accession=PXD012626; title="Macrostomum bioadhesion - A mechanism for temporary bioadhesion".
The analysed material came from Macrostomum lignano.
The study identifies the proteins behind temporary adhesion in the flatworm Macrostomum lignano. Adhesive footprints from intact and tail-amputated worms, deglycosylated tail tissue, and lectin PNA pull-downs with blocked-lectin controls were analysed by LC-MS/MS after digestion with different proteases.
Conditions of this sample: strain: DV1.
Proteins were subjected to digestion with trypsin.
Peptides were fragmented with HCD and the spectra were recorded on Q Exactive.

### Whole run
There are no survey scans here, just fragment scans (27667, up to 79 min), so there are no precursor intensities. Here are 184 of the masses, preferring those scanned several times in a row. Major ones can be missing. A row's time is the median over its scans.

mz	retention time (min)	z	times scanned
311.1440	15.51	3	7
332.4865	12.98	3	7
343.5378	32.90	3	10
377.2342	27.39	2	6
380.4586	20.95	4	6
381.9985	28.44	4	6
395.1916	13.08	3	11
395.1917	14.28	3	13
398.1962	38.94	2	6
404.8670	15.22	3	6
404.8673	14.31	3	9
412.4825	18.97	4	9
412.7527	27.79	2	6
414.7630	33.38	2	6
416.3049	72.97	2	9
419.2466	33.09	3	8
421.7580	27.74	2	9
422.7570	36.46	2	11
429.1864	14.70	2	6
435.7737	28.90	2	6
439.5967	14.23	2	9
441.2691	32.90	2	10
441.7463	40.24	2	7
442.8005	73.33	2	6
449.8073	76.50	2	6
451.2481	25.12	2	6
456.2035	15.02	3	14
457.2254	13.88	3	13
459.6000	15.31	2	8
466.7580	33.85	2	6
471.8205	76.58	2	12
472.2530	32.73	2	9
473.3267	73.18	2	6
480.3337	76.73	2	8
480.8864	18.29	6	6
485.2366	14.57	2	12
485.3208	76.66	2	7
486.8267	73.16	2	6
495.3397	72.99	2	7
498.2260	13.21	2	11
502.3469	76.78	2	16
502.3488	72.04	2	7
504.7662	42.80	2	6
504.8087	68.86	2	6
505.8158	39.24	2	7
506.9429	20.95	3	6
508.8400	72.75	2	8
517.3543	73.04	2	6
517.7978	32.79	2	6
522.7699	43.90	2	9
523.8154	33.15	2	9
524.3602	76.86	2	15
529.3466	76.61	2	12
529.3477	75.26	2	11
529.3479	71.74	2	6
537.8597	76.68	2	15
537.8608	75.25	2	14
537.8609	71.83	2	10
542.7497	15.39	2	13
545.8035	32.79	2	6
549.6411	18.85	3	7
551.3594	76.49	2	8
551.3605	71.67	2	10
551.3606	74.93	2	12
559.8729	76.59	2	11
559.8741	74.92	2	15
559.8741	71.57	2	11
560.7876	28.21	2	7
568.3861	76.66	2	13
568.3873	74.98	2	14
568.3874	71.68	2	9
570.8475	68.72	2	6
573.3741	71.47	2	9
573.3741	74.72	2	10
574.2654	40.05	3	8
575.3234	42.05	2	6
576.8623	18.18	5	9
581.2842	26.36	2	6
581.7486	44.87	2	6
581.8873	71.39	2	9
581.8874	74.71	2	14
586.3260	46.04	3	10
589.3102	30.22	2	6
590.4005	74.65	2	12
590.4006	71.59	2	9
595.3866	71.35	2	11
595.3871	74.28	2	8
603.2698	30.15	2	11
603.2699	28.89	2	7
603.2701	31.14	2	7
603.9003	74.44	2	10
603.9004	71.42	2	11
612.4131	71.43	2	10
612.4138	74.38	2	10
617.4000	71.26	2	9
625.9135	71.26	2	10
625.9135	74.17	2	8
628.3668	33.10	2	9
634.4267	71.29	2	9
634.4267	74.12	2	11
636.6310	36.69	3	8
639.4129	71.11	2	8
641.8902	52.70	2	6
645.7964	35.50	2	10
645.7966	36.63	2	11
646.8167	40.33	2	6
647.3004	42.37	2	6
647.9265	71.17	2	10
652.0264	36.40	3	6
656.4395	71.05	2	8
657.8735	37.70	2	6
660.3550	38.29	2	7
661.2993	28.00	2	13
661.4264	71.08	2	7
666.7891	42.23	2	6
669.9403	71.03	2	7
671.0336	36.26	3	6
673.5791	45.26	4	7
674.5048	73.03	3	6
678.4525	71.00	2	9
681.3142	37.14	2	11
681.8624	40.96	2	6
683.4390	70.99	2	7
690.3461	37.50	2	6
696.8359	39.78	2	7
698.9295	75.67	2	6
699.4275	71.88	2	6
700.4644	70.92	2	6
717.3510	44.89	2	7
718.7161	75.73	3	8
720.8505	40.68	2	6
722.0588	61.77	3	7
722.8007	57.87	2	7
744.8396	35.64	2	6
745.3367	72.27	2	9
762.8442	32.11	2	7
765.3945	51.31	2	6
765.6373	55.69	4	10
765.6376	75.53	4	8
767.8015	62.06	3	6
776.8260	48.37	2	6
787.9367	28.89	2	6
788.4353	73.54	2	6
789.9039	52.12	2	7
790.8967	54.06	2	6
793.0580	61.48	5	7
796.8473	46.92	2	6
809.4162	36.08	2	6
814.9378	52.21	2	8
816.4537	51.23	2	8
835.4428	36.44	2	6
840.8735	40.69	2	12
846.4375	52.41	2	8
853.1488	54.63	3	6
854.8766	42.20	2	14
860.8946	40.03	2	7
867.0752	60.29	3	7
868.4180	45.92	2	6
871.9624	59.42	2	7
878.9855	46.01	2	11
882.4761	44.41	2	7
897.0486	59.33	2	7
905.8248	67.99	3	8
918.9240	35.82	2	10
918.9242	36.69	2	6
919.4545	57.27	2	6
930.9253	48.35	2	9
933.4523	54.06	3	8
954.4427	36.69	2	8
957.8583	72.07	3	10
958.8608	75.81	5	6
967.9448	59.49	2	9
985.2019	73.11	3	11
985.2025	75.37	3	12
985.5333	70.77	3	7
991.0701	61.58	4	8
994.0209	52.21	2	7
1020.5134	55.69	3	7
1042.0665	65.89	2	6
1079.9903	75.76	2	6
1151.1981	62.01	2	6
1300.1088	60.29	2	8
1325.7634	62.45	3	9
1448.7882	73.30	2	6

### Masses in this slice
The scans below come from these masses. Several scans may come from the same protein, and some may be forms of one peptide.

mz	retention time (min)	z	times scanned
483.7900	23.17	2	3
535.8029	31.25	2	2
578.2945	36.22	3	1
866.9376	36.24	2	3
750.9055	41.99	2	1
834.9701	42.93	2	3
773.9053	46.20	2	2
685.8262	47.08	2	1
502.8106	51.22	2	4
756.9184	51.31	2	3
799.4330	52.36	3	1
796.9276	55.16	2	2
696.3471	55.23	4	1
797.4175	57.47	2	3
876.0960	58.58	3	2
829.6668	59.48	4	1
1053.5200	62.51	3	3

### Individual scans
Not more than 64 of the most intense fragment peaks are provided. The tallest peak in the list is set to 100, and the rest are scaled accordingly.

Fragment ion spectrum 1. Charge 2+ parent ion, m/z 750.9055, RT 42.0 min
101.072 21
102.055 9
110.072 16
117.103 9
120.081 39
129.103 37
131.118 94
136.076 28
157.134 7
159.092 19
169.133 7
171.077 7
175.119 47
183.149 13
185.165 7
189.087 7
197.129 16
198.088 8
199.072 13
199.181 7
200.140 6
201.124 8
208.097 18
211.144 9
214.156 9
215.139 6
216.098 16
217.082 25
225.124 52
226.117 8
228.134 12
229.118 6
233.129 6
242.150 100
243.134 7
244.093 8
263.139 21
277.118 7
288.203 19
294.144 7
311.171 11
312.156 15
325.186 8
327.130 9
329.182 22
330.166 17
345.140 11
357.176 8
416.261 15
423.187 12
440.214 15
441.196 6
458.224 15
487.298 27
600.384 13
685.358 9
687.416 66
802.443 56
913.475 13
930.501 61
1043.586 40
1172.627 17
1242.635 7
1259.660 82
Candidates:
* LQSELQDSLAQLR | 0.99
From: LTD domain-containing protein (BOX15_Mlig006649g1, A0A267FNW1)
Annotation: 242.150 -> b2, 1259.660 -> y11, 687.416 -> y6, 930.501 -> y8, 802.443 -> y7, 225.124 -> b2-NH3, 175.119 -> y1, 1043.586 -> y9, 487.298 -> y4, 217.082 -> int(SE), 329.182 -> b3, 101.072 -> Q immonium, 288.203 -> y2, 1172.627 -> y10, 330.166 -> int(SEL), 216.098 -> int(QS), 458.224 -> b4, 440.214 -> b4-H2O, 416.261 -> y3, 312.156 -> b3-NH3, 913.475 -> y8-NH3, 600.384 -> y5, 199.072 -> int(SE-H2O), 311.171 -> b3-H2O, 345.140 -> int(QSE), 102.055 -> E immonium, 214.156 -> a2, 327.130 -> int(QSE-H2O), 685.358 -> y12-H2O 2+, 198.088 -> int(QS-H2O), 201.124 -> int(SL), 357.176 -> int(LQD), 244.093 -> int(QD), 189.087 -> int(SE-CO), 243.134 -> int(EL), 1242.635 -> y11-NH3, 441.196 -> b4-NH3, 215.139 -> int(EL-CO)

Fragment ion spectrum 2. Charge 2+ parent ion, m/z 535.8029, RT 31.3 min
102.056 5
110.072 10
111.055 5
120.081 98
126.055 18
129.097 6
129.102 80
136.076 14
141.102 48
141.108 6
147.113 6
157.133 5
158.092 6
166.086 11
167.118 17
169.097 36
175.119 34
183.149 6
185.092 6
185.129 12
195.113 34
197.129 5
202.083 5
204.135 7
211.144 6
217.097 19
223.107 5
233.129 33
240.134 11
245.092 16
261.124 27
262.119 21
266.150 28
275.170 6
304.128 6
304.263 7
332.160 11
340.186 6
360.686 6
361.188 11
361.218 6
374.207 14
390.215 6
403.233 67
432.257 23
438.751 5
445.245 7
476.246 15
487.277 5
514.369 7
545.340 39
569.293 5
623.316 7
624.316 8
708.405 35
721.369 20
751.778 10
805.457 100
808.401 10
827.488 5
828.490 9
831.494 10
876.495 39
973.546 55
Candidates:
* PPAPYLASVR | 0.99
From: Triosephosphate isomerase (A0A1I8GTQ0)
Annotation: 805.457 -> y7, 403.233 -> y7 2+, 973.546 -> y9, 141.102 -> int(PA-CO), 876.495 -> y8, 545.340 -> y5, 169.097 -> int(PA), 708.405 -> y6, 175.119 -> y1, 195.113 -> b2, 233.129 -> int(PY-CO), 266.150 -> b3, 261.124 -> int(PY), 432.257 -> y4, 167.118 -> a2, 374.207 -> int(PYL), 136.076 -> Y immonium, 185.129 -> int(LA), 332.160 -> int(APY), 445.245 -> int(APYL), 361.218 -> y3, 158.092 -> y1-NH3, 157.133 -> int(LA-CO), 438.751 -> y8 2+, 487.277 -> y9 2+

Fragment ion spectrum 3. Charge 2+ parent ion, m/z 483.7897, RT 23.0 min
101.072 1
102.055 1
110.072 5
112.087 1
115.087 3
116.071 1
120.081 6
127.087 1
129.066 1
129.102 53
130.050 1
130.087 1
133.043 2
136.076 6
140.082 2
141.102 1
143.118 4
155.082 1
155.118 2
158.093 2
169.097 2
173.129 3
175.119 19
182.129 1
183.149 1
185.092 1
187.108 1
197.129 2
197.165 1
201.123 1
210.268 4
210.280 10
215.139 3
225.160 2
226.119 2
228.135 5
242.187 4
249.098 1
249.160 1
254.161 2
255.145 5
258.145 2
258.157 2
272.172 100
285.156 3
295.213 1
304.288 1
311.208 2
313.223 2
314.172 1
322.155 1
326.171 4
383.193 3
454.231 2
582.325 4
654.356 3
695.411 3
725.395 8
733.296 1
Candidates:
* LKAGPLDPR | 0.90
From: Triosephosphate isomerase (A0A1I8GTQ0)
Annotation: 272.172 -> y2, 175.119 -> y1, 725.395 -> y7, 255.145 -> y2-NH3, 326.171 -> int(PLD), 242.187 -> b2, 654.356 -> y6, 695.411 -> b7, 383.193 -> int(GPLD), 313.223 -> b3, 254.161 -> y2-H2O, 158.093 -> y1-NH3, 225.160 -> b2-NH3, 226.119 -> int(AGP), 127.087 -> int(GP-CO), 112.087 -> R-NH3 immonium, 101.072 -> int(AG-CO), 129.066 -> int(AG), 155.082 -> int(GP), 295.213 -> b3-H2O

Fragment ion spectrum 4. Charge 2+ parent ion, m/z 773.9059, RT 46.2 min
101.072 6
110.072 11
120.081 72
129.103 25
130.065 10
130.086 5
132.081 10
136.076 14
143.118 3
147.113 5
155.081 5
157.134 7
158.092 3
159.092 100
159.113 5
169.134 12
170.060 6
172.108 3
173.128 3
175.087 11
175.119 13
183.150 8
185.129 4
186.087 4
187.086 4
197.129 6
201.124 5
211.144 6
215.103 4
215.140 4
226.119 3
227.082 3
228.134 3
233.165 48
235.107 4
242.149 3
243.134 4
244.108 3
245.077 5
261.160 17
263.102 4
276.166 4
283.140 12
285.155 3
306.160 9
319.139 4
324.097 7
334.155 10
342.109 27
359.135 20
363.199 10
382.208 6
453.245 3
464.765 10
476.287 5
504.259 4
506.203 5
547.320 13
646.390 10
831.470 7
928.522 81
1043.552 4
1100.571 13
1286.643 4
Candidates:
* IFWGDPGQVALSTR | 0.99
From: Uncharacterized protein (BOX15_Mlig003503g4, A0A267GAT7)
Annotation: 159.092 -> W immonium, 928.522 -> y9, 120.081 -> F immonium, 233.165 -> a2, 359.135 -> int(WGD), 261.160 -> b2, 175.119 -> y1, 547.320 -> y5, 1100.571 -> y11, 283.140 -> int(PGQ), 464.765 -> y9 2+, 363.199 -> y3, 334.155 -> int(FW), 646.390 -> y6, 306.160 -> int(FW-CO), 157.134 -> int(AL-CO), 831.470 -> y8, 382.208 -> int(PGQV), 101.072 -> Q immonium, 506.203 -> int(FWGD), 476.287 -> y4, 201.124 -> int(LS), 155.081 -> int(PG), 186.087 -> int(GQ), 504.259 -> b4, 1043.552 -> y10, 1286.643 -> y12, 185.129 -> int(AL), 276.166 -> y2, 228.134 -> int(QV), 173.128 -> int(LS-CO), 453.245 -> int(PGQVA), 158.092 -> y1-NH3, 285.155 -> int(GQV), 244.108 -> int(WG)

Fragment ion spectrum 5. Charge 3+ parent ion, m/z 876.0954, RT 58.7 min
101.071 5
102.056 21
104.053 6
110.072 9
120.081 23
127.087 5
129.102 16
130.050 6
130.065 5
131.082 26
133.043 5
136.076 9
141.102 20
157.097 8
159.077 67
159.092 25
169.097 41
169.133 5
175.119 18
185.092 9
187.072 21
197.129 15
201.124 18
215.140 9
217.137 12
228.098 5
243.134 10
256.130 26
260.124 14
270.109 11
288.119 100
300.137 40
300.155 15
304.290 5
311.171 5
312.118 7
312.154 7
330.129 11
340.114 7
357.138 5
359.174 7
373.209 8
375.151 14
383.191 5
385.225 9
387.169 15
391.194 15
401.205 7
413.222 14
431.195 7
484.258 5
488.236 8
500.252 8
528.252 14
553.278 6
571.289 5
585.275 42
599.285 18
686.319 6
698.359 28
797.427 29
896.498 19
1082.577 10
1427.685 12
Candidates:
* TGEISPAMIADIGC(+57.02)QWVVLGHSER | 0.99
From: Triosephosphate isomerase (A0A1I8GTQ0)
Annotation: 288.119 -> b3, 159.077 -> b2, 585.275 -> y5, 169.097 -> int(PA), 300.137 -> int(PAM), 797.427 -> y7, 698.359 -> y6, 131.082 -> a2, 256.130 -> int(SPA), 159.092 -> W immonium, 102.056 -> E immonium, 187.072 -> int(GE), 141.102 -> int(PA-CO), 896.498 -> y8, 599.285 -> int(PAMIAD), 175.119 -> y1, 201.124 -> int(IS), 387.169 -> int(SPAM), 391.194 -> y3, 300.155 -> int(GEI), 528.252 -> y4, 260.124 -> a3, 413.222 -> int(PAMI), 1427.685 -> y12, 270.109 -> b3-H2O, 1082.577 -> y9, 243.134 -> int(EI), 110.072 -> H immonium, 385.225 -> int(WVV), 215.140 -> int(EI-CO), 185.092 -> int(SP), 157.097 -> int(SP-CO), 488.236 -> b5, 373.209 -> a4, 401.205 -> b4, 431.195 -> int(MIAD), 104.053 -> M immonium, 101.071 -> Q immonium, 133.043 -> C(cam) immonium, 484.258 -> int(PAMIA), 383.191 -> b4-H2O

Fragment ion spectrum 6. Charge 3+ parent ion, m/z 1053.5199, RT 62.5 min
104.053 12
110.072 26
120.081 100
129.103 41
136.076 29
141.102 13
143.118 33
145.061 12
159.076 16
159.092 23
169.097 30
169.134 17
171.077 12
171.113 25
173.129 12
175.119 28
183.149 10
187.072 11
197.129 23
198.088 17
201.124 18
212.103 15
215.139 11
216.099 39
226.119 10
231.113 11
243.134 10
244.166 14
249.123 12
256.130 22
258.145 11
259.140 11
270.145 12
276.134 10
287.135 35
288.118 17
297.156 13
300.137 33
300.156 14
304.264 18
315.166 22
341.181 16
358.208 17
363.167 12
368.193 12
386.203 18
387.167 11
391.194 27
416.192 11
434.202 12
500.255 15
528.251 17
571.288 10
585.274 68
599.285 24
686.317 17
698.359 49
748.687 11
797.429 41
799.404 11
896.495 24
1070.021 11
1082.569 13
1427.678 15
Relative to scan 5, this peptide measures about 532.27 Da heavier. Recurring here: that scan's y3, y4, y5, y6, y7, y8, y9 and y12.
Candidates:
* VASGAFTGEISPAMIADIGC(+57.02)QWVVLGHSER | 0.90
From: Triosephosphate isomerase (A0A1I8GTQ0)
Annotation: 120.081 -> F immonium, 585.274 -> y5, 698.359 -> y6, 797.429 -> y7, 216.099 -> int(ASG), 287.135 -> y2-NH3, 143.118 -> a2, 300.137 -> int(PAM), 169.097 -> int(PA), 175.119 -> y1, 391.194 -> y3, 110.072 -> H immonium, 171.113 -> b2, 896.495 -> y8, 599.285 -> int(PAMIAD), 159.092 -> W immonium, 315.166 -> b4, 256.130 -> int(SPA), 201.124 -> int(IS), 386.203 -> b5, 528.251 -> y4, 288.118 -> int(TGE), 198.088 -> int(ASG-H2O), 358.208 -> a5, 159.076 -> int(AS), 1427.678 -> y12, 300.156 -> int(GEI), 297.156 -> b4-H2O, 141.102 -> int(PA-CO), 1082.569 -> y9, 104.053 -> M immonium, 368.193 -> b5-H2O, 145.061 -> int(SG), 249.123 -> int(FT), 363.167 -> int(SGAF), 173.129 -> int(IS-CO), 231.113 -> int(FT-H2O), 258.145 -> b3, 215.139 -> int(EI-CO), 1070.021 -> y19 2+, 187.072 -> int(GE), 387.167 -> int(SPAM), 243.134 -> int(EI), 276.134 -> int(GAF)

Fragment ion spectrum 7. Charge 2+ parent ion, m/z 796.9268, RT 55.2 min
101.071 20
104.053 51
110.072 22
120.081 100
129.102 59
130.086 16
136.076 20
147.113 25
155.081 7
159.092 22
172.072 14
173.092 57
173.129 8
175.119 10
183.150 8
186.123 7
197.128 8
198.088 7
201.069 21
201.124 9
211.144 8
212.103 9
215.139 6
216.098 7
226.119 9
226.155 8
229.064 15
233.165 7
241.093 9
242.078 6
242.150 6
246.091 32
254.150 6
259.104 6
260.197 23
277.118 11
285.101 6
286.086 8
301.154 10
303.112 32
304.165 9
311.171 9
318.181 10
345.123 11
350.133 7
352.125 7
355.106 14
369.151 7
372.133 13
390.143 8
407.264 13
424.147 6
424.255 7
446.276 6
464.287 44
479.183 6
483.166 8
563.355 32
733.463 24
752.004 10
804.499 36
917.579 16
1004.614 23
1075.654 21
Candidates:
* MNGSQASIAGIVGFLK | 0.99
From: Triosephosphate isomerase (A0A1I8GTQ0)
Annotation: 120.081 -> F immonium, 129.102 -> y1-H2O, 104.053 -> M immonium, 464.287 -> y4, 804.499 -> y8, 303.112 -> b3, 246.091 -> b2, 563.355 -> y5, 147.113 -> y1, 733.463 -> y7, 1004.614 -> y10, 260.197 -> y2, 1075.654 -> y11, 101.071 -> Q immonium, 130.086 -> y1-NH3, 917.579 -> y9, 229.064 -> b2-NH3, 172.072 -> int(NG), 407.264 -> y3, 372.133 -> b4-H2O, 318.181 -> int(GFL), 241.093 -> int(NGS-H2O), 304.165 -> int(VGF), 201.124 -> int(SI), 173.129 -> int(SI-CO), 286.086 -> b3-NH3, 390.143 -> b4, 198.088 -> int(SQ-H2O), 216.098 -> int(SQ), 242.150 -> int(IAG), 285.101 -> b3-H2O, 259.104 -> int(NGS), 446.276 -> y4-H2O

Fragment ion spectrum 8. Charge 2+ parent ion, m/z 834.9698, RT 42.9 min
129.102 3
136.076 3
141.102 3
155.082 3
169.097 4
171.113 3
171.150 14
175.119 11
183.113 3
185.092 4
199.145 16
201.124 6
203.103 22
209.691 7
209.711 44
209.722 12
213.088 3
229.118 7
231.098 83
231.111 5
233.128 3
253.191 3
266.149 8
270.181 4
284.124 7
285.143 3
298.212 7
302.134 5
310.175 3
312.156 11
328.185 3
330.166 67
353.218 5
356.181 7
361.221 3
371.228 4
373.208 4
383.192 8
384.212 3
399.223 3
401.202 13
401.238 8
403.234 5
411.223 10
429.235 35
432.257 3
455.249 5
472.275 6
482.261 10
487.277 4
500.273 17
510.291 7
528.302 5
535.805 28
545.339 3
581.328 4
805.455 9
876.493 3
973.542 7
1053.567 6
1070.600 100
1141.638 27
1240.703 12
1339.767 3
Against scan 2, the neutral mass is about 598.33 Da heavier. Recurring here: that scan's y1, y3, y4, y5, y7, y8, y9 and y9 2+.
Candidates:
* TEVVVAPPAPYLASVR | 0.99
From: Triosephosphate isomerase (A0A1I8GTQ0)
Annotation: 1070.600 -> y10, 231.098 -> b2, 330.166 -> b3, 429.235 -> b4, 535.805 -> y10 2+, 1141.638 -> y11, 203.103 -> a2, 199.145 -> int(VV), 171.150 -> int(VV-CO), 1240.703 -> y12, 312.156 -> b3-H2O, 175.119 -> y1, 411.223 -> b4-H2O, 805.455 -> y7, 401.238 -> a4, 266.149 -> int(APP), 973.542 -> y9, 510.291 -> b5-H2O, 229.118 -> int(EV), 298.212 -> int(VVV), 1053.567 -> y10-NH3, 201.124 -> int(EV-CO), 528.302 -> b5, 270.181 -> int(VVA), 371.228 -> int(LASV), 487.277 -> y9 2+, 581.328 -> b6-H2O, 169.097 -> int(AP), 213.088 -> b2-H2O, 328.185 -> int(EVV), 310.175 -> int(EVV-H2O), 545.339 -> y5, 361.221 -> y3, 876.493 -> y8, 171.113 -> int(VA), 141.102 -> int(AP-CO), 1339.767 -> y13, 136.076 -> Y immonium, 432.257 -> y4

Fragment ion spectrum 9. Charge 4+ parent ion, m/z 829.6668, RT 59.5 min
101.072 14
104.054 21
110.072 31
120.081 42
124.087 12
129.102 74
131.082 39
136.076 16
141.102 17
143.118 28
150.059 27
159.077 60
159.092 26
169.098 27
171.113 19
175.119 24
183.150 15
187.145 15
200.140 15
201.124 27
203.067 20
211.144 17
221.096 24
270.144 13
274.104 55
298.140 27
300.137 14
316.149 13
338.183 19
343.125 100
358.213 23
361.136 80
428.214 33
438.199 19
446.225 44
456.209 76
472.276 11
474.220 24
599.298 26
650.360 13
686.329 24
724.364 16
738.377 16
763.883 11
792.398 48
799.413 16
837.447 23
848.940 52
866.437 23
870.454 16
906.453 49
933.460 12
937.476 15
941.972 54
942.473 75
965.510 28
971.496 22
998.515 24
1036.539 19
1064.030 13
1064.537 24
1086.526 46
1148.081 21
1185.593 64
Candidates:
* VASGAFTGEISPAMIADIGC(+57.02)QWVVLGHSERR via the M+1 peak | 0.90
From: Triosephosphate isomerase (A0A1I8GTQ0)
Annotation: 942.473 -> y16 2+ iso1, 941.972 -> y16 2+, 848.940 -> y14 2+, 906.453 -> y15 2+, 792.398 -> y13 2+, 120.081 -> F immonium, 110.072 -> H immonium, 143.118 -> a2, 159.092 -> W immonium, 175.119 -> y1, 1064.537 -> y18 2+ iso1, 998.515 -> y17 2+, 104.054 -> M immonium, 1148.081 -> y20 2+, 171.113 -> b2, 300.137 -> int(PAM), 101.072 -> Q immonium, 1064.030 -> y18 2+, 763.883 -> y12 2+

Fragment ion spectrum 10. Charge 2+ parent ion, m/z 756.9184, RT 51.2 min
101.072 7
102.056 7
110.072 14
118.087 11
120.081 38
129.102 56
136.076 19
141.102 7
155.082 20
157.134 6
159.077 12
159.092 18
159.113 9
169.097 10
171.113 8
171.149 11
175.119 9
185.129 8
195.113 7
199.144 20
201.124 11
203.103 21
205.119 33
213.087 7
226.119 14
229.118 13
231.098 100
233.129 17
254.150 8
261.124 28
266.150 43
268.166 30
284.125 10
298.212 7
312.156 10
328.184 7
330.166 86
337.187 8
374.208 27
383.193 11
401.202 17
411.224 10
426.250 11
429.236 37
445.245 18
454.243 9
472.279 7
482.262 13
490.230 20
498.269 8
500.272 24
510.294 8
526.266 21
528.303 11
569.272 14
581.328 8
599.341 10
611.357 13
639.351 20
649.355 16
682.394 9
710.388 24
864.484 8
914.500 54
Relative to scan 8, this peptide measures about 156.10 Da lighter. The peaks in common include that scan's b2, b3, b4 and b5. Moved by the same mass: that scan's y3 to 205.119 (y2 here), y7 to 649.355 (y6 here), y10 to 914.500 (y9 here).
Candidates:
* TEVVVAPPAPYLASV | 0.99
From: Triosephosphate isomerase (A0A1I8GTQ0)
Annotation: 231.098 -> b2, 330.166 -> b3, 914.500 -> y9, 266.150 -> int(APP), 429.236 -> b4, 205.119 -> y2, 268.166 -> int(VAP), 374.208 -> int(PYL), 203.103 -> a2, 526.266 -> int(PPAPY), 639.351 -> int(PPAPYL), 136.076 -> Y immonium, 445.245 -> int(APYL), 649.355 -> y6, 118.087 -> y1, 528.303 -> b5, 411.224 -> b4-H2O, 599.341 -> b6, 312.156 -> b3-H2O, 337.187 -> int(APPA), 581.328 -> b6-H2O, 510.294 -> b5-H2O, 864.484 -> b9, 298.212 -> int(VVV), 213.087 -> b2-H2O, 328.184 -> int(EVV), 102.056 -> E immonium

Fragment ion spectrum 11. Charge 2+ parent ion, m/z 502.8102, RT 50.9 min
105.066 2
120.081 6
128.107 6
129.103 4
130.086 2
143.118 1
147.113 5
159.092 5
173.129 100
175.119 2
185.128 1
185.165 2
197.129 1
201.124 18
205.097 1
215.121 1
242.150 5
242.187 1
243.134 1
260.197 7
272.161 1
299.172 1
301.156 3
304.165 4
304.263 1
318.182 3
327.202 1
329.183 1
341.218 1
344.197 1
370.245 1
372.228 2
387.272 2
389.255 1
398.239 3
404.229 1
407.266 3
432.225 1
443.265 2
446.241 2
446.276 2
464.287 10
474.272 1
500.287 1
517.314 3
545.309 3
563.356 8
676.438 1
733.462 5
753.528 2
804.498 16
Relative to scan 7, the neutral mass is about 588.23 Da lighter. Recurring here: scan 7's y1, y2, y3, y4, y5, y7 and y8.
Candidates:
* SIAGIVGFLK | 0.99
From: Triosephosphate isomerase (A0A1I8GTQ0)
Annotation: 173.129 -> a2, 201.124 -> b2, 804.498 -> y8, 464.287 -> y4, 563.356 -> y5, 260.197 -> y2, 120.081 -> F immonium, 733.462 -> y7, 147.113 -> y1, 242.150 -> int(IAG), 304.165 -> int(VGF), 129.103 -> y1-H2O, 407.266 -> y3, 318.182 -> int(GFL), 446.276 -> y4-H2O, 130.086 -> y1-NH3, 205.097 -> int(GF), 341.218 -> int(AGIV), 272.161 -> b3, 389.255 -> y3-H2O, 676.438 -> y6, 327.202 -> int(GIVG), 242.187 -> y2-H2O, 185.128 -> int(IA), 329.183 -> b4

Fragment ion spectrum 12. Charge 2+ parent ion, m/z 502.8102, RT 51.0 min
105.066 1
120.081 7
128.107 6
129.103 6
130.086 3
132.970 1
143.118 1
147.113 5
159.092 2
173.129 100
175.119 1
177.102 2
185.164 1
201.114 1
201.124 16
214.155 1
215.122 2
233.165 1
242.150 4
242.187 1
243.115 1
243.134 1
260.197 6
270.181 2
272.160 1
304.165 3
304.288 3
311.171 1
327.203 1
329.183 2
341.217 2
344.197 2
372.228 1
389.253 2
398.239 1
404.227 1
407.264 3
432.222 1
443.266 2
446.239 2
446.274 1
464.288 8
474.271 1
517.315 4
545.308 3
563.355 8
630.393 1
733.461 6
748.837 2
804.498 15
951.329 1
The same precursor as scan 11 and at about the same time. The peaks in common include scan 11's b4, y1, y2, y3, y4, y5, y7 and y8.
Candidates:
* SIAGIVGFLK | 0.99
From: Triosephosphate isomerase (A0A1I8GTQ0)
Annotation: 173.129 -> a2, 201.124 -> b2, 804.498 -> y8, 464.288 -> y4, 563.355 -> y5, 120.081 -> F immonium, 733.461 -> y7, 260.197 -> y2, 129.103 -> y1-H2O, 147.113 -> y1, 242.150 -> int(IAG), 304.165 -> int(VGF), 407.264 -> y3, 130.086 -> y1-NH3, 329.183 -> b4, 389.253 -> y3-H2O, 270.181 -> int(GIV), 341.217 -> int(AGIV), 242.187 -> y2-H2O, 272.160 -> b3, 327.203 -> int(GIVG), 311.171 -> b4-H2O, 446.274 -> y4-H2O

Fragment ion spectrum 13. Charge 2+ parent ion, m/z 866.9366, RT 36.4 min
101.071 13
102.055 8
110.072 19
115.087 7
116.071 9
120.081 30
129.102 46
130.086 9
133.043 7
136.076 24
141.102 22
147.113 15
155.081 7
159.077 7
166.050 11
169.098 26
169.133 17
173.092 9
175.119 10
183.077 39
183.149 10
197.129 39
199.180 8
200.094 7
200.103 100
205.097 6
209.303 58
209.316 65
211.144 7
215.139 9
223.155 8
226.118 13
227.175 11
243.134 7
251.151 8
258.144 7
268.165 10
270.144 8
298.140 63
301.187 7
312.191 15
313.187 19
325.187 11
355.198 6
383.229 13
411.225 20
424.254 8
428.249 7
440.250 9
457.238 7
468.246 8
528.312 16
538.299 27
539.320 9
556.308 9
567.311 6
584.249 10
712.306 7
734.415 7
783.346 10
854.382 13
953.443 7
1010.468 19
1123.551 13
Candidates:
* AQLPAEIGVAAQNC(+57.02)YK | 0.99
From: Triosephosphate isomerase (A0A1I8GTQ0)
Annotation: 200.103 -> b2, 298.140 -> int(PAE), 129.102 -> y1-H2O, 183.077 -> b2-NH3, 136.076 -> Y immonium, 411.225 -> int(LPAE), 313.187 -> b3, 1010.468 -> y9, 147.113 -> y1, 101.071 -> Q immonium, 1123.551 -> y10, 854.382 -> y7, 584.249 -> y4, 783.346 -> y6, 130.086 -> y1-NH3, 468.246 -> int(PAEIG), 102.055 -> E immonium, 712.306 -> y5, 133.043 -> C(cam) immonium, 953.443 -> y8, 567.311 -> int(PAEIGV)

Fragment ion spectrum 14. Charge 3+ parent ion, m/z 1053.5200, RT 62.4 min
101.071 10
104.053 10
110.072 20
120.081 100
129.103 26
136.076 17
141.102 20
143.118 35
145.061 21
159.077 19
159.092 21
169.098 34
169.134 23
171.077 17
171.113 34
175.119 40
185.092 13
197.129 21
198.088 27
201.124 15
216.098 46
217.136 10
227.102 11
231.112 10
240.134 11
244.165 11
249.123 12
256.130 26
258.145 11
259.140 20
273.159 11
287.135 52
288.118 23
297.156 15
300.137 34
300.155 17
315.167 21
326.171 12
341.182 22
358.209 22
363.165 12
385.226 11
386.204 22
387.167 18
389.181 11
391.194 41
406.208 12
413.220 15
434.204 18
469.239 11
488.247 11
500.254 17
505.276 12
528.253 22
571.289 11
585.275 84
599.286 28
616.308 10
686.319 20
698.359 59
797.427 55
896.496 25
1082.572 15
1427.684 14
Same precursor as scan 6 and at about the same time. The peaks in common include that scan's y3, y4, y5, y6, y7, y8, y9 and y12.
Candidates:
* VASGAFTGEISPAMIADIGC(+57.02)QWVVLGHSER | 0.90
From: Triosephosphate isomerase (A0A1I8GTQ0)
Annotation: 120.081 -> F immonium, 585.275 -> y5, 698.359 -> y6, 797.427 -> y7, 287.135 -> y2-NH3, 216.098 -> int(ASG), 391.194 -> y3, 175.119 -> y1, 143.118 -> a2, 169.098 -> int(PA), 171.113 -> b2, 300.137 -> int(PAM), 599.286 -> int(PAMIAD), 198.088 -> int(ASG-H2O), 256.130 -> int(SPA), 896.496 -> y8, 288.118 -> int(TGE), 386.204 -> b5, 528.253 -> y4, 358.209 -> a5, 159.092 -> W immonium, 315.167 -> b4, 145.061 -> int(SG), 110.072 -> H immonium, 141.102 -> int(PA-CO), 159.077 -> int(AS), 387.167 -> int(SPAM), 300.155 -> int(GEI), 1082.572 -> y9, 297.156 -> b4-H2O, 201.124 -> int(IS), 413.220 -> int(PAMI), 1427.684 -> y12, 185.092 -> int(SP), 363.165 -> int(SGAF), 249.123 -> int(FT), 385.226 -> int(WVV), 258.145 -> b3, 240.134 -> b3-H2O, 616.308 -> b7-H2O, 101.071 -> Q immonium, 104.053 -> M immonium, 231.112 -> int(FT-H2O)

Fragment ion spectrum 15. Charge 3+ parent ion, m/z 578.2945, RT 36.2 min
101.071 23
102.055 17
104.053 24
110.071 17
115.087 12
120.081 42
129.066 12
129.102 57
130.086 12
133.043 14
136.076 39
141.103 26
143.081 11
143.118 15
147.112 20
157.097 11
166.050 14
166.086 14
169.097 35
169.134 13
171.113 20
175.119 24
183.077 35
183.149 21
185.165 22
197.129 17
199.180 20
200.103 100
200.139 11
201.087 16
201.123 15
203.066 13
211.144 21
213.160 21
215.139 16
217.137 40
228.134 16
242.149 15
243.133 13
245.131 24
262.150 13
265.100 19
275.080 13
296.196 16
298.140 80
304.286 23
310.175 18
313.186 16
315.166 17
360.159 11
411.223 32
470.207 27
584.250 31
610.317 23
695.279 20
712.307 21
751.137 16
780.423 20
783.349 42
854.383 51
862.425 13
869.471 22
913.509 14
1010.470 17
Same neutral mass as scan 13, at another charge and at about the same time. The peaks in common include scan 13's b2, b3, y1, y4, y5, y6, y7 and y9.
Candidates:
* AQLPAEIGVAAQNC(+57.02)YK | 0.99
From: Triosephosphate isomerase (A0A1I8GTQ0)
Annotation: 200.103 -> b2, 298.140 -> int(PAE), 129.102 -> y1-H2O, 854.383 -> y7, 783.349 -> y6, 136.076 -> Y immonium, 183.077 -> b2-NH3, 411.223 -> int(LPAE), 584.250 -> y4, 470.207 -> y3, 610.317 -> b6, 101.071 -> Q immonium, 712.307 -> y5, 147.112 -> y1, 780.423 -> b8, 695.279 -> y5-NH3, 310.175 -> y2, 102.055 -> E immonium, 1010.470 -> y9, 228.134 -> int(GVA), 313.186 -> b3, 242.149 -> int(VAA), 133.043 -> C(cam) immonium, 130.086 -> y1-NH3

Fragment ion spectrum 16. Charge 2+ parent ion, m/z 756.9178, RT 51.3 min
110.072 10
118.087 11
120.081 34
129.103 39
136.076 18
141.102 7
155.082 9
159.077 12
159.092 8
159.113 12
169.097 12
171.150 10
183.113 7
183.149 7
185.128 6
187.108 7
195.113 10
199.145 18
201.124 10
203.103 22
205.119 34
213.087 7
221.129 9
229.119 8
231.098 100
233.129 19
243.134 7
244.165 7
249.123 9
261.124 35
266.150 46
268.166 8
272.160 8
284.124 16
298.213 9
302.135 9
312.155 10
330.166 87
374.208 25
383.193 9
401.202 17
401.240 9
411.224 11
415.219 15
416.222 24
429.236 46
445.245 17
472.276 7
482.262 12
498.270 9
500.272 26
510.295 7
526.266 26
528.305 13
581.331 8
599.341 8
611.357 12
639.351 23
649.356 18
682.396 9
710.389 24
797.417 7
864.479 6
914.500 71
The same precursor as scan 10 and at about the same time. Shared peaks include scan 10's b4, b5, b6, b9, y1, y2, y6 and y9.
Candidates:
* TEVVVAPPAPYLASV | 0.99
From: Triosephosphate isomerase (A0A1I8GTQ0)
Annotation: 231.098 -> b2, 330.166 -> b3, 914.500 -> y9, 429.236 -> b4, 266.150 -> int(APP), 261.124 -> int(PY), 205.119 -> y2, 526.266 -> int(PPAPY), 374.208 -> int(PYL), 639.351 -> int(PPAPYL), 203.103 -> a2, 233.129 -> int(PY-CO), 136.076 -> Y immonium, 649.356 -> y6, 199.145 -> int(VV), 445.245 -> int(APYL), 528.305 -> b5, 169.097 -> int(AP), 159.077 -> int(AS), 411.224 -> b4-H2O, 118.087 -> y1, 312.155 -> b3-H2O, 171.150 -> int(VV-CO), 201.124 -> int(EV-CO), 195.113 -> int(PP), 401.240 -> a4, 298.213 -> int(VVV), 268.166 -> int(VAP), 581.331 -> b6-H2O, 599.341 -> b6, 229.119 -> int(EV), 272.160 -> int(LAS), 510.295 -> b5-H2O, 187.108 -> y2-H2O, 141.102 -> int(AP-CO), 213.087 -> b2-H2O, 185.128 -> int(LA), 864.479 -> b9

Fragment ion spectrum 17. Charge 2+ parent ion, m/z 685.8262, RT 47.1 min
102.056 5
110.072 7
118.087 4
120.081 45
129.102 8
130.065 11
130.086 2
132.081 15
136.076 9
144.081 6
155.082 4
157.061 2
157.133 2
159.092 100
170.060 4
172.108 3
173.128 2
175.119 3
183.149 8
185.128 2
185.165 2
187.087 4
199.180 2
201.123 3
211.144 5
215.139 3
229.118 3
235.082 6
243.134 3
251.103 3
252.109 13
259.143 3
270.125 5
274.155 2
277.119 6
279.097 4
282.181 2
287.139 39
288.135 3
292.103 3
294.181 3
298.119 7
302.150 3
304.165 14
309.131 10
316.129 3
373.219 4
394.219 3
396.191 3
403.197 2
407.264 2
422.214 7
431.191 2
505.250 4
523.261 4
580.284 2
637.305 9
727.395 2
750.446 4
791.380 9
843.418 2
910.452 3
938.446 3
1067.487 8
Candidates: not identified

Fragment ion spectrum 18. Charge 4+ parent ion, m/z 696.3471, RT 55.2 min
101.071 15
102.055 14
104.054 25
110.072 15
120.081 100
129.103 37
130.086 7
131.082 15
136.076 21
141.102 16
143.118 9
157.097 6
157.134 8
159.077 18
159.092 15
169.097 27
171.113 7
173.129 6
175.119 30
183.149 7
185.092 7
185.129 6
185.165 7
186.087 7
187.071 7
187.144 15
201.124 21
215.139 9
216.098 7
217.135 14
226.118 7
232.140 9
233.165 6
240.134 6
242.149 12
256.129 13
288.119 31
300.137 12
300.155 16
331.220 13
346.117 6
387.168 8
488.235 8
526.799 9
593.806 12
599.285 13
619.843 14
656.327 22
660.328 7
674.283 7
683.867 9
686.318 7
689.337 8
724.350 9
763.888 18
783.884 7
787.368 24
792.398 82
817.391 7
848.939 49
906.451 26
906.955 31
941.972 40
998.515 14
Compared with scan 5, the neutral mass is about 156.09 Da heavier. Recurring here: scan 5's b2, b3, b5 and y1.
Candidates:
* TGEISPAMIADIGC(+57.02)QWVVLGHSERR | 0.99
From: Triosephosphate isomerase (A0A1I8GTQ0)
Annotation: 792.398 -> y13 2+, 848.939 -> y14 2+, 941.972 -> y16 2+, 906.955 -> y15 2+ iso1, 288.119 -> b3, 175.119 -> y1, 169.097 -> int(PA), 906.451 -> y15 2+, 104.054 -> M immonium, 787.368 -> b8, 656.327 -> b7, 201.124 -> int(IS), 763.888 -> y12 2+, 159.077 -> b2, 300.155 -> int(GEI), 141.102 -> int(PA-CO), 101.071 -> Q immonium, 110.072 -> H immonium, 131.082 -> a2, 159.092 -> W immonium, 619.843 -> y10 2+, 102.055 -> E immonium, 998.515 -> y17 2+, 599.285 -> int(PAMIAD), 256.129 -> int(SPA), 331.220 -> y2, 300.137 -> int(PAM), 526.799 -> y9 2+, 724.350 -> y6-NH3, 143.118 -> int(IG-CO), 683.867 -> y11 2+, 157.134 -> int(IA-CO), 488.235 -> b5, 387.168 -> int(SPAM), 171.113 -> int(IG), 185.092 -> int(SP), 187.071 -> int(GE), 783.884 -> y13-NH3 2+, 173.129 -> int(IS-CO), 157.097 -> int(SP-CO), 346.117 -> int(GC(+57.02)Q), 185.129 -> int(IA)

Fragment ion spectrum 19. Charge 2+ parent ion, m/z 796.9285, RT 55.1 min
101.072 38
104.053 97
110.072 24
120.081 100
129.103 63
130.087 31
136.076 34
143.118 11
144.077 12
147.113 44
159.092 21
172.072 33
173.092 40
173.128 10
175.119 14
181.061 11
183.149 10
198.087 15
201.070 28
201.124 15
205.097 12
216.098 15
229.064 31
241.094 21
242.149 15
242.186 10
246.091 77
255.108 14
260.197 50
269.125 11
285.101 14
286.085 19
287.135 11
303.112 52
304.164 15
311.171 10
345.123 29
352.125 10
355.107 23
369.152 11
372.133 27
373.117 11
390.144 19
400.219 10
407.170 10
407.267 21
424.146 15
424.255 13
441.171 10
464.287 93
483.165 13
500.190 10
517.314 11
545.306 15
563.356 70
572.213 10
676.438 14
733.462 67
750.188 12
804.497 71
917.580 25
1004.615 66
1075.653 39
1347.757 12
The same precursor as scan 7 and at about the same time. The peaks in common include scan 7's y3, y4, y5, y7, y8, y9, y10 and y11.
Candidates:
* MNGSQASIAGIVGFLK | 0.99
From: Triosephosphate isomerase (A0A1I8GTQ0)
Annotation: 120.081 -> F immonium, 104.053 -> M immonium, 464.287 -> y4, 246.091 -> b2, 804.497 -> y8, 563.356 -> y5, 733.462 -> y7, 1004.615 -> y10, 129.103 -> y1-H2O, 303.112 -> b3, 260.197 -> y2, 147.113 -> y1, 1075.653 -> y11, 101.072 -> Q immonium, 172.072 -> int(NG), 130.087 -> y1-NH3, 229.064 -> b2-NH3, 372.133 -> b4-H2O, 917.580 -> y9, 407.267 -> y3, 286.085 -> b3-NH3, 390.144 -> b4, 216.098 -> int(SQ), 242.149 -> int(IAG), 304.164 -> int(VGF), 198.087 -> int(SQ-H2O), 201.124 -> int(SI), 285.101 -> b3-H2O, 676.438 -> y6, 205.097 -> int(GF), 1347.757 -> y14, 144.077 -> int(NG-CO), 269.125 -> int(SQA-H2O), 287.135 -> int(SQA), 373.117 -> b4-NH3, 400.219 -> int(QASI), 173.128 -> int(SI-CO), 572.213 -> b6-NH3, 500.190 -> b5-H2O, 242.186 -> y2-H2O

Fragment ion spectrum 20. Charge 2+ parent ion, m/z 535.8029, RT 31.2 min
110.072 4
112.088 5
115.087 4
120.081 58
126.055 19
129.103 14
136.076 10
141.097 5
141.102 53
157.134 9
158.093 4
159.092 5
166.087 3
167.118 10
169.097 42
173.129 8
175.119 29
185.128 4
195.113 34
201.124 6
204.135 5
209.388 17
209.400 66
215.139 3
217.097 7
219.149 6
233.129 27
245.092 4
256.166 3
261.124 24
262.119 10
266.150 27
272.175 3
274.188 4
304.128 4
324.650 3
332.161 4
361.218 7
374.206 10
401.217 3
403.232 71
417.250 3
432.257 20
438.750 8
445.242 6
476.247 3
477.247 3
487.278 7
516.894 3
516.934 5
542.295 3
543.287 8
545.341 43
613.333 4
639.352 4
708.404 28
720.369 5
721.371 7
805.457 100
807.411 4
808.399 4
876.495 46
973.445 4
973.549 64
Same precursor as scan 2 and at about the same time. Recurring here: scan 2's y5, y6, y7, y7 2+, y8, y8 2+, y9 and y9 2+.
Candidates:
* PPAPYLASVR | 0.99
From: Triosephosphate isomerase (A0A1I8GTQ0)
Annotation: 805.457 -> y7, 403.232 -> y7 2+, 973.549 -> y9, 141.102 -> int(PA-CO), 876.495 -> y8, 545.341 -> y5, 169.097 -> int(PA), 195.113 -> b2, 175.119 -> y1, 708.404 -> y6, 233.129 -> int(PY-CO), 266.150 -> b3, 261.124 -> int(PY), 432.257 -> y4, 167.118 -> a2, 136.076 -> Y immonium, 374.206 -> int(PYL), 157.134 -> int(LA-CO), 438.750 -> y8 2+, 361.218 -> y3, 487.278 -> y9 2+, 445.242 -> int(APYL), 112.088 -> R-NH3 immonium, 185.128 -> int(LA), 639.352 -> b6, 158.093 -> y1-NH3, 274.188 -> y2, 613.333 -> int(PAPYLA), 332.161 -> int(APY), 542.295 -> int(PAPYL)

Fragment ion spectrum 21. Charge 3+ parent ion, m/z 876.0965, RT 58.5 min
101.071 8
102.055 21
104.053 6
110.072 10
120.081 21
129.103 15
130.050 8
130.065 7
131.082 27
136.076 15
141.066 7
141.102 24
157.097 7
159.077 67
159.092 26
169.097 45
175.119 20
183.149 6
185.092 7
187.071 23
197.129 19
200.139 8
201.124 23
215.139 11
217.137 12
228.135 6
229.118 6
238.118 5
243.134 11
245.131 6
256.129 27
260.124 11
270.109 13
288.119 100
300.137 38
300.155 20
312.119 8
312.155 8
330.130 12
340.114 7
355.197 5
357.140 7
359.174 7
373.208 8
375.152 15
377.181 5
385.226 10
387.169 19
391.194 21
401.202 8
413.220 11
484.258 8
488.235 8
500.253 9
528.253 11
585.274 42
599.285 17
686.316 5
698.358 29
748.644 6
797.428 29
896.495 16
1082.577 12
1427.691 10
The same precursor as scan 5 and at about the same time. The peaks in common include that scan's y3, y4, y5, y6, y7, y8, y9 and y12.
Candidates:
* TGEISPAMIADIGC(+57.02)QWVVLGHSER | 0.99
From: Triosephosphate isomerase (A0A1I8GTQ0)
Annotation: 288.119 -> b3, 159.077 -> b2, 169.097 -> int(PA), 585.274 -> y5, 300.137 -> int(PAM), 698.358 -> y6, 797.428 -> y7, 256.129 -> int(SPA), 131.082 -> a2, 159.092 -> W immonium, 141.102 -> int(PA-CO), 187.071 -> int(GE), 201.124 -> int(IS), 102.055 -> E immonium, 391.194 -> y3, 175.119 -> y1, 300.155 -> int(GEI), 387.169 -> int(SPAM), 599.285 -> int(PAMIAD), 896.495 -> y8, 270.109 -> b3-H2O, 1082.577 -> y9, 217.137 -> int(MI-CO), 413.220 -> int(PAMI), 528.253 -> y4, 260.124 -> a3, 243.134 -> int(EI), 215.139 -> int(EI-CO), 385.226 -> int(WVV), 1427.691 -> y12, 110.072 -> H immonium, 401.202 -> b4, 488.235 -> b5, 484.258 -> int(PAMIA), 373.208 -> a4, 101.071 -> Q immonium, 185.092 -> int(SP), 141.066 -> b2-H2O, 157.097 -> int(SP-CO), 104.053 -> M immonium, 229.118 -> int(DI), 245.131 -> int(MI), 238.118 -> int(SPA-H2O)

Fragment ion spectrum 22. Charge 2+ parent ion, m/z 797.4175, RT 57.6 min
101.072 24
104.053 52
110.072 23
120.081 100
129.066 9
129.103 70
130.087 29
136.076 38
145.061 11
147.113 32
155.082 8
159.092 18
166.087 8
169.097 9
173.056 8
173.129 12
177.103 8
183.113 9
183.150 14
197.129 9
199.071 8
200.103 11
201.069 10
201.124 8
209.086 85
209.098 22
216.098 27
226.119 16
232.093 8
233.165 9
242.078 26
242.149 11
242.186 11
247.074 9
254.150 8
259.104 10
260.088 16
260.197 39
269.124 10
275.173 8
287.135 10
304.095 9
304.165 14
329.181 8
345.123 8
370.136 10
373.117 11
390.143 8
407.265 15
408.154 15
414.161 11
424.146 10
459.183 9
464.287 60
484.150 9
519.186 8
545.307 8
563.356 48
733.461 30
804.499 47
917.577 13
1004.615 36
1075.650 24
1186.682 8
Compared with scan 19, the neutral mass is about 0.98 Da heavier. Recurring here: scan 19's y3, y4, y5, y7, y8, y9, y10 and y11. Shifted by that mass: that scan's b2 to 247.074, b3 to 304.095.
Candidates:
* MN(+0.98)GSQASIAGIVGFLK | 0.99
From: Triosephosphate isomerase (A0A1I8GTQ0)
Annotation: 120.081 -> F immonium, 129.103 -> y1-H2O, 464.287 -> y4, 104.053 -> M immonium, 563.356 -> y5, 804.499 -> y8, 260.197 -> y2, 1004.615 -> y10, 147.113 -> y1, 733.461 -> y7, 130.087 -> y1-NH3, 216.098 -> int(SQ), 242.078 -> int(N(+0.98)GS-H2O), 1075.650 -> y11, 101.072 -> Q immonium, 260.088 -> int(N(+0.98)GS), 407.265 -> y3, 304.165 -> int(VGF), 917.577 -> y9, 173.129 -> int(SI-CO), 242.149 -> int(IAG), 242.186 -> y2-H2O, 145.061 -> int(GS), 200.103 -> int(QA), 373.117 -> b4-H2O, 269.124 -> int(SQA-H2O), 287.135 -> int(SQA), 247.074 -> b2, 304.095 -> b3, 183.113 -> int(SI-H2O), 129.066 -> int(AG), 173.056 -> int(N(+0.98)G), 201.124 -> int(SI), 1186.682 -> y12-NH3, 329.181 -> int(SIAG), 519.186 -> b5

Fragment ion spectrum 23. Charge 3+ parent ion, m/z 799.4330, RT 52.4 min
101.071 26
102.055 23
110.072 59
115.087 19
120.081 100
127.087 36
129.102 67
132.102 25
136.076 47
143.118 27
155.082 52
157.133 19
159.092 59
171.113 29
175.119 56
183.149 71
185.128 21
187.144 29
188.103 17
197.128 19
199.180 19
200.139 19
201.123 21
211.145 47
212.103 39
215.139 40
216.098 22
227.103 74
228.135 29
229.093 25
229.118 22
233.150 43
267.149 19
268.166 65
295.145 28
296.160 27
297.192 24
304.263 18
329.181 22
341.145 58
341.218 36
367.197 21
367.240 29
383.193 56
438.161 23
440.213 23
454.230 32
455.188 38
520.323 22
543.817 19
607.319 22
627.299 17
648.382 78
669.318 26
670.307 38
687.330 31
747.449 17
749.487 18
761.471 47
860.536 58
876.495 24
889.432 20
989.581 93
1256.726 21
Candidates: no confident match

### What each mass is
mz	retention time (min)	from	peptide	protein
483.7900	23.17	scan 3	LKAGPLDPR	Triosephosphate isomerase (A0A1I8GTQ0)
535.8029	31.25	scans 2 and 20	PPAPYLASVR	Triosephosphate isomerase (A0A1I8GTQ0)
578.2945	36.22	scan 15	AQLPAEIGVAAQNC(+57.02)YK	Triosephosphate isomerase (A0A1I8GTQ0)
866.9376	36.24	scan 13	AQLPAEIGVAAQNC(+57.02)YK	Triosephosphate isomerase (A0A1I8GTQ0)
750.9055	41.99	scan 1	LQSELQDSLAQLR	LTD domain-containing protein (A0A267FNW1)
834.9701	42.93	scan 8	TEVVVAPPAPYLASVR	Triosephosphate isomerase (A0A1I8GTQ0)
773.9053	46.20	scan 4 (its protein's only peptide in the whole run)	IFWGDPGQVALSTR	Uncharacterized protein (A0A267GAT7) (rests on one peptide)
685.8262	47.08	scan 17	not assigned	-
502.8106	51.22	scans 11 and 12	SIAGIVGFLK	Triosephosphate isomerase (A0A1I8GTQ0)
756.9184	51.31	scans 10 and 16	TEVVVAPPAPYLASV	Triosephosphate isomerase (A0A1I8GTQ0)
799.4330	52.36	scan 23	not assigned	-
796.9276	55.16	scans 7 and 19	MNGSQASIAGIVGFLK	Triosephosphate isomerase (A0A1I8GTQ0)
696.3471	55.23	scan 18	TGEISPAMIADIGC(+57.02)QWVVLGHSERR	Triosephosphate isomerase (A0A1I8GTQ0)
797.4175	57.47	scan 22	MN(+0.98)GSQASIAGIVGFLK	Triosephosphate isomerase (A0A1I8GTQ0)
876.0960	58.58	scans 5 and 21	TGEISPAMIADIGC(+57.02)QWVVLGHSER	Triosephosphate isomerase (A0A1I8GTQ0)
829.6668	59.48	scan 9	VASGAFTGEISPAMIADIGC(+57.02)QWVVLGHSERR via the M+1 peak	Triosephosphate isomerase (A0A1I8GTQ0)
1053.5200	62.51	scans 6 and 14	VASGAFTGEISPAMIADIGC(+57.02)QWVVLGHSER	Triosephosphate isomerase (A0A1I8GTQ0)

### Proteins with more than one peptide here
- Scans 2, 3, 5, 6, 7, 8, 9, 10, 11, 12, 13, 14, 15, 16, 18, 19, 20, 21 and 22: 11 peptides of Triosephosphate isomerase (A0A1I8GTQ0). These scans cover residues 22-107 of its 260 residues.